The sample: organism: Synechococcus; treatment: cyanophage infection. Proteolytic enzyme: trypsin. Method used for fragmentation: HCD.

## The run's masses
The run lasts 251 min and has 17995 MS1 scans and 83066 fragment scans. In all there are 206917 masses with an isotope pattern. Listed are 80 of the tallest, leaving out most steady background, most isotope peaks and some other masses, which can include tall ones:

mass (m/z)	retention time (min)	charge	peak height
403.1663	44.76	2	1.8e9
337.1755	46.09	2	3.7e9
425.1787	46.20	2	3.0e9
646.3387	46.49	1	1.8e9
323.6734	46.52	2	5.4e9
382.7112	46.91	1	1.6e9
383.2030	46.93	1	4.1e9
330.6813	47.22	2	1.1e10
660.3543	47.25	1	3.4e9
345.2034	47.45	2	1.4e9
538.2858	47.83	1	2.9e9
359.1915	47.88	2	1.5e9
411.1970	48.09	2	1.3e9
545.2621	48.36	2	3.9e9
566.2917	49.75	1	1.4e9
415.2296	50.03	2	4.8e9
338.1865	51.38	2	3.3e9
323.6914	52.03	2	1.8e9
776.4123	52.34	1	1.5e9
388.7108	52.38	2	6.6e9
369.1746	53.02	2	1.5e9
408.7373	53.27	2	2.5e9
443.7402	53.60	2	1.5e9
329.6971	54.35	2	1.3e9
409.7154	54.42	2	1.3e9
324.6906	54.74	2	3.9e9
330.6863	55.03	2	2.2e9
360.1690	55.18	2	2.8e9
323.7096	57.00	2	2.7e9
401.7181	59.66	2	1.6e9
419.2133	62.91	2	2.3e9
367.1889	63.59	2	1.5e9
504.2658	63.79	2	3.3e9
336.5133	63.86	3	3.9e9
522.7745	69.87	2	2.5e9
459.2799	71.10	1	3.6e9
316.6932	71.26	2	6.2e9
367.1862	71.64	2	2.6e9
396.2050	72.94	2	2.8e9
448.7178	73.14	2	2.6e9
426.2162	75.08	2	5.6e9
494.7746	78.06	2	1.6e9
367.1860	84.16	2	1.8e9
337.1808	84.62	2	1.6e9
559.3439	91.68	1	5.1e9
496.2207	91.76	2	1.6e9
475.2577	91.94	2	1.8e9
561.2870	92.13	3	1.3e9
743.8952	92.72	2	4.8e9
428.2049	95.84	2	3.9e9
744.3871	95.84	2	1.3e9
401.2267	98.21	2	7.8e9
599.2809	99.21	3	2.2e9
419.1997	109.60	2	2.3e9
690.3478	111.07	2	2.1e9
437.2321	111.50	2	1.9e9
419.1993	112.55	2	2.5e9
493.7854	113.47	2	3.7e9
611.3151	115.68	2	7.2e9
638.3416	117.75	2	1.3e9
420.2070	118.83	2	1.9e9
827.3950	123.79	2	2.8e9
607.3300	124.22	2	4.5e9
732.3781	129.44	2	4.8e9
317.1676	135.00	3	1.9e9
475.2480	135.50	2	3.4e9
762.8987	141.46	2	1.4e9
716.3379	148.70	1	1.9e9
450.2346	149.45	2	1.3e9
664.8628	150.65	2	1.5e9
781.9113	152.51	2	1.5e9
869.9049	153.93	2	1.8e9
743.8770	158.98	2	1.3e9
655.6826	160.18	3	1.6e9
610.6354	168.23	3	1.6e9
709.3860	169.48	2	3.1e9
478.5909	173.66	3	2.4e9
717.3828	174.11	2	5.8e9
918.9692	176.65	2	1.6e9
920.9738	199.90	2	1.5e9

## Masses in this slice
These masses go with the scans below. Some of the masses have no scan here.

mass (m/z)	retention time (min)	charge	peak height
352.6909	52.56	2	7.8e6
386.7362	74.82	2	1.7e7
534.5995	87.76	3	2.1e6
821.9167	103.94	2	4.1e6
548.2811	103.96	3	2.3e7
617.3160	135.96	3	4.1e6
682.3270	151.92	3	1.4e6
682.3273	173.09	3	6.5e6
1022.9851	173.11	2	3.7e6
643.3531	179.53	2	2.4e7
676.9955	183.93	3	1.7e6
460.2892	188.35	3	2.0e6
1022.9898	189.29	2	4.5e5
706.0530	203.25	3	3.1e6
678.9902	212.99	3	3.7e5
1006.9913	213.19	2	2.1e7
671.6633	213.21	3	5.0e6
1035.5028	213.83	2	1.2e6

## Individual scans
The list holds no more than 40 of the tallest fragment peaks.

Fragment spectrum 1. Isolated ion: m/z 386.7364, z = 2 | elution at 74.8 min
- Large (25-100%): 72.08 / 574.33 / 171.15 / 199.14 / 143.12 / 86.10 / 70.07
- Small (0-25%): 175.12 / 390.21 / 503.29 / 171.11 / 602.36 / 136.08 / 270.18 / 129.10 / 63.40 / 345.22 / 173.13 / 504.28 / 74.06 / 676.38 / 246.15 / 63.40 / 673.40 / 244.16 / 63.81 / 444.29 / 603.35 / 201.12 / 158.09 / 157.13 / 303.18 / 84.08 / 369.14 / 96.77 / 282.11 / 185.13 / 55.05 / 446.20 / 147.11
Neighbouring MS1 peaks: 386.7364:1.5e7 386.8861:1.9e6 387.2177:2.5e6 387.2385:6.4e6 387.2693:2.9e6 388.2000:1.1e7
Match: VVALSAGR, probability 99%
Assigned peaks: immonium V (72.08) | immonium L/I (86.10) | int VA-CO (143.12) | int AL-CO (157.13) | y1-NH3 (158.09) | int VA (171.11) | a2 (171.15) | int LS-CO (173.13) | y1 (175.12) | int AL (185.13) | b2 (199.14) | int LS (201.12) | b3 (270.18) | y3 (303.18) | y4 (390.21) | y5 (503.29) | y6 (574.33) | y7 (673.40)

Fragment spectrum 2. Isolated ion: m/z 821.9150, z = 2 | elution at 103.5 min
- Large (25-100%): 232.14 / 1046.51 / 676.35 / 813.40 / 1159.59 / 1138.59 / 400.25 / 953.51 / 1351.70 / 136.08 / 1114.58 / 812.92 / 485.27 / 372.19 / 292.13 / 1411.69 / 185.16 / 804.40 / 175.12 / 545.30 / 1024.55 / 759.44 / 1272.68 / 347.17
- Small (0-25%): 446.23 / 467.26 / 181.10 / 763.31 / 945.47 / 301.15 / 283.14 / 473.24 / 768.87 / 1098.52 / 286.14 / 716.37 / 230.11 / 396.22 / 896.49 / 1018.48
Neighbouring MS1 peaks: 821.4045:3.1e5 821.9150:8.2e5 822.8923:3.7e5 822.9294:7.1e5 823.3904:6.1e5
Match: YQGGVNAGHTIVVDGR, probability 99%
Assigned peaks: immonium Y (136.08) | y1 (175.12) | y2 (232.14) | b2 (292.13) | y3 (347.17) | y4 (446.23) | y5 (545.30) | y14^2 (676.35) | y7 (759.44) | precursor-H2O^2 (812.92) | precursor-NH3^2 (813.40) | y8 (896.49) | y9 (953.51) | y10 (1024.55) | b11 (1098.52) | y11 (1138.59) | y14 (1351.70) | b14 (1411.69)

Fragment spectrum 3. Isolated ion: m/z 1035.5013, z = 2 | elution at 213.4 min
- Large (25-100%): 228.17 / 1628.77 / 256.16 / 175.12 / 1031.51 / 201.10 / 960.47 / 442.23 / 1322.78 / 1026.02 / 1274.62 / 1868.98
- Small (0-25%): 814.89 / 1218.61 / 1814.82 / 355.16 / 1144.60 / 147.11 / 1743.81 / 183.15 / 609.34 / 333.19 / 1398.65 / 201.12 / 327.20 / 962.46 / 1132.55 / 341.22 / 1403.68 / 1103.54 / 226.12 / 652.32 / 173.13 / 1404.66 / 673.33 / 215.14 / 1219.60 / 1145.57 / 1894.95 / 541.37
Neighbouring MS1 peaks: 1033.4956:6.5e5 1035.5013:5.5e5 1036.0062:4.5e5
Match: (cam)-VVADPQESAYNMVYLWK, probability 55%
Assigned peaks: y1 (147.11) | int PQ (226.12) | a2 (228.17) | b2 (256.16) | b3 (327.20) | y2 (333.19) | int PQE (355.16) | b4 (442.23) | y4 (609.34) | y13^2 (814.89) | y10 (1274.62) | y11 (1403.68) | y13 (1628.77) | y14 (1743.81) | y15 (1814.82)

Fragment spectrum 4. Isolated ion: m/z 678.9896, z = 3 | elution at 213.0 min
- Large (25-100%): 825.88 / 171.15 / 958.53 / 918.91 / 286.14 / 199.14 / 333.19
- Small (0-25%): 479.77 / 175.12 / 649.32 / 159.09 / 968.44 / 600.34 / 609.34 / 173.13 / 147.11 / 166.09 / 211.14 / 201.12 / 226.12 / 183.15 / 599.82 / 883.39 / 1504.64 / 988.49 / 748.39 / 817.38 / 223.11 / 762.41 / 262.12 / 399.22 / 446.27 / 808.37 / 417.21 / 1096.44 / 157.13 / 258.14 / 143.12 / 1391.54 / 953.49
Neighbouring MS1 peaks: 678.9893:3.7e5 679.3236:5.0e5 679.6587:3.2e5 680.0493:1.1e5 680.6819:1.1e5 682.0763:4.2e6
Match: VVADPQESAYNMVYLWK + a sodium ion in place of a proton (+21.982 Da) (site open), probability 90%
Assigned peaks: y1 (147.11) | immonium W (159.09) | a2 (171.15) | b2 (199.14) | int PQ (226.12) | int VAD (286.14) | y2 (333.19) | y3 (446.27) | y4 (609.34) | y13^2 (825.88) | y14^2 (883.39) | y15^2 (918.91) | y7 (953.49) | y16^2 (968.44)

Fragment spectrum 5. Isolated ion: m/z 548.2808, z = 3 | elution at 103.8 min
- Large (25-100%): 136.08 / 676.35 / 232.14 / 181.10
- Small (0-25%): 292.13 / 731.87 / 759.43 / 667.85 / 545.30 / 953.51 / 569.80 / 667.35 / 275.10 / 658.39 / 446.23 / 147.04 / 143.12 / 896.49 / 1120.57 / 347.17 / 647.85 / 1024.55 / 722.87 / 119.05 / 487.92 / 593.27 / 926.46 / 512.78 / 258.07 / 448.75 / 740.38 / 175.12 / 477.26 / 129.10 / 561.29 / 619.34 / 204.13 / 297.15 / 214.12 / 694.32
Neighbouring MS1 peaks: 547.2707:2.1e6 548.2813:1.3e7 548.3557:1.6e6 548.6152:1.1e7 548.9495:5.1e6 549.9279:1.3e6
Same neutral mass as scan 2, in a different charge state and at about the same time. Shared peaks include scan 2's y3, y4, y5, y7, y8, y9, y10 and y14^2.
Match: YQGGVNAGHTIVVDGR, probability 99%
Assigned peaks: immonium Y (136.08) | y1 (175.12) | int VN (214.12) | y2 (232.14) | b2-NH3 (275.10) | b2 (292.13) | y3 (347.17) | y4 (446.23) | y8^2 (448.75) | y9^2 (477.26) | y10^2 (512.78) | y5 (545.30) | y11-NH3^2 (561.29) | y11^2 (569.80) | y12^2 (619.34) | y13^2 (647.85) | y6 (658.39) | y14-H2O^2 (667.35) | y14-NH3^2 (667.85) | y14^2 (676.35) | y15-NH3^2 (731.87) | y15^2 (740.38) | y7 (759.43) | y8 (896.49) | y9 (953.51) | y10 (1024.55) | y11-H2O (1120.57)

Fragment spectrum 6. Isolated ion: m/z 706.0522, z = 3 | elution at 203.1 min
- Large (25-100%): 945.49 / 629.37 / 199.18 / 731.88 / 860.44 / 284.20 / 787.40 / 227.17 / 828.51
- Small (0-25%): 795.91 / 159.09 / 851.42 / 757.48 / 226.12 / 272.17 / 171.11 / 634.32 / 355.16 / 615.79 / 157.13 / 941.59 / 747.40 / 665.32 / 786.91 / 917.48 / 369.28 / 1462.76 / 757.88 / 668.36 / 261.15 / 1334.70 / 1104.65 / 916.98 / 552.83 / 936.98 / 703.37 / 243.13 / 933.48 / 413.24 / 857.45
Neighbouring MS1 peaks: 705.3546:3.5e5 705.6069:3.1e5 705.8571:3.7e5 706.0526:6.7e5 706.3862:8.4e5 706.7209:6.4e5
Match: IIGLEQGADDYLGK(me)PFLPR, probability 90%
Assigned peaks: int IG (171.11) | a2 (199.18) | b2 (227.17) | int LE (243.13) | y2 (272.17) | b3 (284.20) | int IGLE (413.24) | y9^2 (552.83) | y5 (629.37) | y18^3 (668.36) | y12^2 (703.37) | y13^2 (731.88) | y14-H2O^2 (786.91) | y14-NH3^2 (787.40) | y14^2 (795.91) | y7 (828.51) | y15-H2O^2 (851.42) | b16-H2O^2 (857.45) | y15^2 (860.44) | y16^2 (916.98) | y16^2 13C (917.48) | y17-NH3^2 (936.98) | y8 (941.59) | y17^2 (945.49) | y9 (1104.65) | y11 (1334.70) | y13 (1462.76)

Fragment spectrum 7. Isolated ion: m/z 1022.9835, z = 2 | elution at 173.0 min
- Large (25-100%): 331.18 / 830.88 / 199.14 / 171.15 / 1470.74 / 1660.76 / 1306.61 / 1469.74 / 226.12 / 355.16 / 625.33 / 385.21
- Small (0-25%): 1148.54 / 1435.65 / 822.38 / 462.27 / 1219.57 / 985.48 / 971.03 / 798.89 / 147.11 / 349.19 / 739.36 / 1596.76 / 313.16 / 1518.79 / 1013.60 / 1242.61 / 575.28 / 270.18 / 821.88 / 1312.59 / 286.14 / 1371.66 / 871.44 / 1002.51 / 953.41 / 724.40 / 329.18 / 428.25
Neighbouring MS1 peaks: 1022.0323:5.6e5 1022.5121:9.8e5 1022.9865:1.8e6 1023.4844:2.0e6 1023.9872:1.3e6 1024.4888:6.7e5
Compared with scan 4, this peptide measures about 10.01 Da heavier. Shared peaks include scan 4's b2 and y1. Shifted by that mass, divided by the ion's charge: that scan's y13^2 to 830.88.
Match: VVADPQESAYNM(ox)VYLW(ox)K, probability 90%
Assigned peaks: y1 (147.11) | a2 (171.15) | b2 (199.14) | int PQ (226.12) | b3 (270.18) | int VAD (286.14) | y2-H2O (331.18) | y2 (349.19) | int PQE (355.16) | b4 (385.21) | y3 (462.27) | y4 (625.33) | y5 (724.40) | b7 (739.36) | y13-CH4SO^2 (798.89) | y13-H2O^2 (821.88) | y13-NH3^2 (822.38) | y13^2 (830.88) | y6 (871.44) | y7 (985.48) | y8 (1148.54) | y9 (1219.57) | y10-CH4SO (1242.61) | y10 (1306.61) | y11-CH4SO (1371.66) | y11 (1435.65) | y13-CH4SO (1596.76) | y13 (1660.76)

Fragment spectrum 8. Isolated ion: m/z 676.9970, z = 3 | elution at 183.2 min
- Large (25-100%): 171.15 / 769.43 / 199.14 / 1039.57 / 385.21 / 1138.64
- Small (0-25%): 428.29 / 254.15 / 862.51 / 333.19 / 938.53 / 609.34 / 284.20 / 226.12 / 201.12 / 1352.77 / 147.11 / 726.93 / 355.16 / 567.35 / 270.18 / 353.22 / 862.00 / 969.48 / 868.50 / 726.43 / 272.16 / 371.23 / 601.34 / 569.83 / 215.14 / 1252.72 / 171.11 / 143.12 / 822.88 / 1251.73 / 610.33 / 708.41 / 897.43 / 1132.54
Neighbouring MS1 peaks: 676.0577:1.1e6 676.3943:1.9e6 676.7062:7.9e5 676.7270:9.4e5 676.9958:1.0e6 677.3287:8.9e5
Relative to scan 7, the neutral mass is about 15.98 Da lighter. The peaks in common include that scan's b2, b3 and y1. Moved by the same mass, divided by the ion's charge: that scan's y4 to 609.34, y5 to 708.41, y7 to 969.48, y8 to 1132.54, y13^2 to 822.88.
Match: VVADPQESAYNM(ox)VYLWK, probability 99%
Assigned peaks: y1 (147.11) | a2 (171.15) | b2 (199.14) | b3 (270.18) | y2 (333.19) | int PQE (355.16) | y4 (609.34) | y5 (708.41) | y13^2 (822.88) | b9 (897.43) | y7 (969.48) | y8 (1132.54)

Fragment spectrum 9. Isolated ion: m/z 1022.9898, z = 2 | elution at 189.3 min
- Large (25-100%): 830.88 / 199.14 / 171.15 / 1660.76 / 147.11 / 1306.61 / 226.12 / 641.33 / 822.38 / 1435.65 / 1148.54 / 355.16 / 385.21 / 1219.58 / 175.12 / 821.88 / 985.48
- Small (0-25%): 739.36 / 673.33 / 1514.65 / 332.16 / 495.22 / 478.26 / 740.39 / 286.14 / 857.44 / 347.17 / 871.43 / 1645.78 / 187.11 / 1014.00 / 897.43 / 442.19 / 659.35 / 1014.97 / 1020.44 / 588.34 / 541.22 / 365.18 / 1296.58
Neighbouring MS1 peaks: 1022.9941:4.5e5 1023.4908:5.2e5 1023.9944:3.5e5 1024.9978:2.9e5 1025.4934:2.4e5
Same precursor as scan 7, but 16 min later. A modification may sit on another residue here, which would move the fragments between the two sites. Shared peaks include that scan's y6, y7, y8, y9, y10, y11, y13 and y13^2.
Match: VVADPQESAYNMVYLW(diox)K, probability 90%
Assigned peaks: y1 (147.11) | a2 (171.15) | b2 (199.14) | int PQ (226.12) | int VAD (286.14) | int LW(diox) (332.16) | y2-H2O (347.17) | int PQE (355.16) | y2 (365.18) | b4 (385.21) | int PQES (442.19) | y3 (478.26) | int YLW(diox) (495.22) | y4 (641.33) | b7 (739.36) | y5 (740.39) | y13-H2O^2 (821.88) | y13-NH3^2 (822.38) | y13^2 (830.88) | y6 (871.43) | b9 (897.43) | y7 (985.48) | y8 (1148.54) | y9 (1219.58) | y10 (1306.61) | y11 (1435.65) | y13 (1660.76)

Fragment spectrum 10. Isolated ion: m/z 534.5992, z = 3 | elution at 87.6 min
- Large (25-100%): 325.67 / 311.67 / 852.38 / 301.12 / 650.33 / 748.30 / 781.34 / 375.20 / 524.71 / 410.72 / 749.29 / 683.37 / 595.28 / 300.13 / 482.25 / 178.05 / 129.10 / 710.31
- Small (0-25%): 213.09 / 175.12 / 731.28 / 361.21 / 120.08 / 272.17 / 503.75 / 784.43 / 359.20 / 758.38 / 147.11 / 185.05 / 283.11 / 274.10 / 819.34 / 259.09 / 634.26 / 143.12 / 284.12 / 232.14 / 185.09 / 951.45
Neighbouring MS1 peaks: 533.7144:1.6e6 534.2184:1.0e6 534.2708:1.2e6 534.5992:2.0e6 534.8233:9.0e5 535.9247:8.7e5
Match: LRGEGHVAADFSEGR as its M+1 isotope, probability 99%
Assigned peaks: immonium F (120.08) | y1 (175.12) | y2 (232.14) | int SEG (274.10) | b6^2 (325.67) | b7^2 (375.20) | b8^2 (410.72) | b10^2 (503.75) | y5 (595.28) | b6 (650.33) | y6 (710.31) | y7 (781.34) | y8 (852.38) | y9 (951.45)

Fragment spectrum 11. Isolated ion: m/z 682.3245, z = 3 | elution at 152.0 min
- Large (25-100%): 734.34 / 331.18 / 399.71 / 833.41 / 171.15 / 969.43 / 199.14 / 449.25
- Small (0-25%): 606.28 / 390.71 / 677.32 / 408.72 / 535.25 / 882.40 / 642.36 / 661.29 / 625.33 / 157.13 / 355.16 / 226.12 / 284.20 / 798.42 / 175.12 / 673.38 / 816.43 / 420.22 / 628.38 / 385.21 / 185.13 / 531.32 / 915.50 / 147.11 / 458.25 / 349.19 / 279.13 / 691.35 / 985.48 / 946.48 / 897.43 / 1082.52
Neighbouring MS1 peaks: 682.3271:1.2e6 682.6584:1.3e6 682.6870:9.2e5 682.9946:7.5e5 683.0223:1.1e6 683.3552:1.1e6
Match: VVADPQESAYNM(ox)VYLW(ox)K, probability 40%
Assigned peaks: y1 (147.11) | a2 (171.15) | b2 (199.14) | y2-H2O (331.18) | y2 (349.19) | b4 (385.21) | y4 (625.33) | b9 (897.43) | y7 (985.48)

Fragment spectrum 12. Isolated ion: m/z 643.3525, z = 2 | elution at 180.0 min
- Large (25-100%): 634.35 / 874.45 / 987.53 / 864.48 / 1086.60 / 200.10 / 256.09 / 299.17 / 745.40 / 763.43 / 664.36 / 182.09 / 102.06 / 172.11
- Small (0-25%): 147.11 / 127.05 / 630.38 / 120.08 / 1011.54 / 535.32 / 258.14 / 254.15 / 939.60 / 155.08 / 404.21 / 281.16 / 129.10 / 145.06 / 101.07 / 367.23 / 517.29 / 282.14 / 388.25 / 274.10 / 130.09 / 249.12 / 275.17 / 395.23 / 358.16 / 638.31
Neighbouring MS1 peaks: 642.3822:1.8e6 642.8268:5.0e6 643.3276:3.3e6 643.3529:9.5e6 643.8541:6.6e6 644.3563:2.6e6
Match: QAVIEDLLQEK, probability 98%
Assigned peaks: a1 (101.07) | immonium E (102.06) | y1-H2O (129.10) | y1-NH3 (130.09) | y1 (147.11) | a2 (172.11) | b2-H2O (182.09) | b2 (200.10) | y2-H2O (258.14) | b3-H2O (281.16) | b3-NH3 (282.14) | b3 (299.17) | int IED (358.16) | b4-NH3 (395.23) | y3 (404.21) | y4 (517.29) | y5 (630.38) | precursor-H2O^2 (634.35) | b6-H2O (638.31) | y6 (745.40) | b8-H2O (864.48) | y7 (874.45) | y8 (987.53) | y9 (1086.60)

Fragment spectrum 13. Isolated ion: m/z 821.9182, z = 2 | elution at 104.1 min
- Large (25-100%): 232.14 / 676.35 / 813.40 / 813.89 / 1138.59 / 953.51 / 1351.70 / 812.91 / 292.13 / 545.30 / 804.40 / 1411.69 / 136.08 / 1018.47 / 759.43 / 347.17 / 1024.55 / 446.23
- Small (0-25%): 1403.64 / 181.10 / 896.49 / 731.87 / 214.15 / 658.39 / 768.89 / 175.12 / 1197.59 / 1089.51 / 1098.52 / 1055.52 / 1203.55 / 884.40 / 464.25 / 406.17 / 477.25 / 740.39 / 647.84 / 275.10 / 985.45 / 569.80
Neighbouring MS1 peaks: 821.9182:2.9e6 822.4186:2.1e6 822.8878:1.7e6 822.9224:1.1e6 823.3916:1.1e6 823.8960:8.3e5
Same neutral mass as scan 5, at another charge and at about the same time. Shared peaks include that scan's y7, y8, y9, y10, y11^2, y13^2, y14^2 and y15^2.
Match: YQGGVNAGHTIVVDGR, probability 99%
Assigned peaks: immonium Y (136.08) | y1 (175.12) | y2 (232.14) | b2-NH3 (275.10) | b2 (292.13) | y3 (347.17) | b4 (406.17) | y4 (446.23) | y5 (545.30) | y11^2 (569.80) | y13^2 (647.84) | y6 (658.39) | y14^2 (676.35) | y15-NH3^2 (731.87) | y15^2 (740.39) | y7 (759.43) | precursor-H2O^2 (812.91) | precursor-NH3^2 (813.40) | b9 (884.40) | y8 (896.49) | y9 (953.51) | b10 (985.45) | y10 (1024.55) | b11 (1098.52) | y11 (1138.59) | b12 (1197.59) | y14 (1351.70) | b14 (1411.69)

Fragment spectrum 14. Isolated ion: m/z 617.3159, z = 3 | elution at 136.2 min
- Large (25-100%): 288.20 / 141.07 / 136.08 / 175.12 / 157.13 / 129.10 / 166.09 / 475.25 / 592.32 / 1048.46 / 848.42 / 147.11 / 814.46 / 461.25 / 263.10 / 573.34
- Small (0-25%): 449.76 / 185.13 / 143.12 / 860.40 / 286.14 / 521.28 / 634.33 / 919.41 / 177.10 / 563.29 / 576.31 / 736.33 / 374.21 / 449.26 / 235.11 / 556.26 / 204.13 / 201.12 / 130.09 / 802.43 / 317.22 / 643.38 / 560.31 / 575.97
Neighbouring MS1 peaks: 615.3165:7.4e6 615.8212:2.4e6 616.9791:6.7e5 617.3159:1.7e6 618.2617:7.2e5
Match: LKGDHYLSDEVAFAQR as its M+1 isotope, probability 75%
Assigned peaks: immonium Y (136.08) | y1 (175.12) | y3 (374.21) | y4 (521.28) | y5 (592.32) | y7-H2O (802.43)

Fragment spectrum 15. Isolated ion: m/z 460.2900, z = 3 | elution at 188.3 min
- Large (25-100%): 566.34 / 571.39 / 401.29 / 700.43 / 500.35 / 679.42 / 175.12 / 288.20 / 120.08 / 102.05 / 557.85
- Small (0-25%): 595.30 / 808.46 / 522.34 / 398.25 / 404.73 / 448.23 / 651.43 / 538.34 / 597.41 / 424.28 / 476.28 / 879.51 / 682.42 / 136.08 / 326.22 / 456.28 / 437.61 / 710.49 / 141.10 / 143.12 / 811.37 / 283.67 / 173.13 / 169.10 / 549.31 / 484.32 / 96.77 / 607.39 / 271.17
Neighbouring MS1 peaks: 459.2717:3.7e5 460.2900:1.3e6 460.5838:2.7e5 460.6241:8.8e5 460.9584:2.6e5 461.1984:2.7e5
Match: QRLPALEAVLLR, probability 99%
Assigned peaks: immonium E (102.05) | int PA-CO (141.10) | int PA (169.10) | y1 (175.12) | y2-NH3 (271.17) | b5^2 (283.67) | y2 (288.20) | b3 (398.25) | y3 (401.29) | b7^2 (404.73) | y4 (500.35) | a5 (538.34) | b5-NH3 (549.31) | b5 (566.34) | y5 (571.39) | a6 (651.43) | b6 (679.42) | y6-H2O (682.42) | y6 (700.43) | b7 (808.46) | b8 (879.51)

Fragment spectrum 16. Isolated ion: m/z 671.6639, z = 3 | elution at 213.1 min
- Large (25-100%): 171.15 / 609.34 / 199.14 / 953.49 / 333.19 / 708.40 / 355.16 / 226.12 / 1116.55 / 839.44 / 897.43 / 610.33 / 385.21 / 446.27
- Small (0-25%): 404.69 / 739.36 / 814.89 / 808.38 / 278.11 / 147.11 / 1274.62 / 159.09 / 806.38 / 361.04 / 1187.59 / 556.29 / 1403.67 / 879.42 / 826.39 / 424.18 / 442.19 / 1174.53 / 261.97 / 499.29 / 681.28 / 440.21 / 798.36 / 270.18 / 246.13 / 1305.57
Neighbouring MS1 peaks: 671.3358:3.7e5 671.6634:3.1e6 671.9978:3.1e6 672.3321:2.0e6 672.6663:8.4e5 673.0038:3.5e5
Relative to scan 8, this peptide measures about 16.00 Da lighter. The peaks in common include that scan's b2, b3, b9, y1, y2, y4 and y5. Moved by the same mass, divided by the ion's charge: that scan's y7 to 953.49, y8 to 1116.55, y13^2 to 814.89.
Match: VVADPQESAYNMVYLWK, probability 99%
Assigned peaks: y1 (147.11) | immonium W (159.09) | a2 (171.15) | b2 (199.14) | int PQ (226.12) | b3 (270.18) | int YN (278.11) | y2 (333.19) | int PQE (355.16) | b4 (385.21) | int PQES (442.19) | y3 (446.27) | y4 (609.34) | y5 (708.40) | b7 (739.36) | y13-NH3^2 (806.38) | b8-H2O (808.38) | y13^2 (814.89) | b8 (826.39) | y6 (839.44) | b9-H2O (879.42) | b9 (897.43) | y7 (953.49) | y8 (1116.55) | b11 (1174.53) | y9 (1187.59) | y10 (1274.62) | b12 (1305.57) | y11 (1403.67)

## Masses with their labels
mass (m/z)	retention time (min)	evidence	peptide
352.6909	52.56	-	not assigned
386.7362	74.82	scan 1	VVALSAGR
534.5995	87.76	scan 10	LRGEGHVAADFSEGR as its M+1 isotope
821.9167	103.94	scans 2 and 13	YQGGVNAGHTIVVDGR
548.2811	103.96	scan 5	YQGGVNAGHTIVVDGR
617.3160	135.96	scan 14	LKGDHYLSDEVAFAQR as its M+1 isotope (uncertain)
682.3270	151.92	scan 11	VVADPQESAYNM(ox)VYLW(ox)K (only a guess)
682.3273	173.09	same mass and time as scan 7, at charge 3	VVADPQESAYNM(ox)VYLW(ox)K
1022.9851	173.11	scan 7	VVADPQESAYNM(ox)VYLW(ox)K
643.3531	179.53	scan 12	QAVIEDLLQEK
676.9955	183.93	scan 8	VVADPQESAYNM(ox)VYLWK
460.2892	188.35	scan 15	QRLPALEAVLLR
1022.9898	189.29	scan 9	VVADPQESAYNMVYLW(diox)K
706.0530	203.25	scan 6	IIGLEQGADDYLGK(me)PFLPR
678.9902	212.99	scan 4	VVADPQESAYNMVYLWK + a sodium ion in place of a proton (+21.982 Da) (site open)
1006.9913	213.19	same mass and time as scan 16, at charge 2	VVADPQESAYNMVYLWK
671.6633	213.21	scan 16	VVADPQESAYNMVYLWK
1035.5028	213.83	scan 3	(cam)-VVADPQESAYNMVYLWK (uncertain)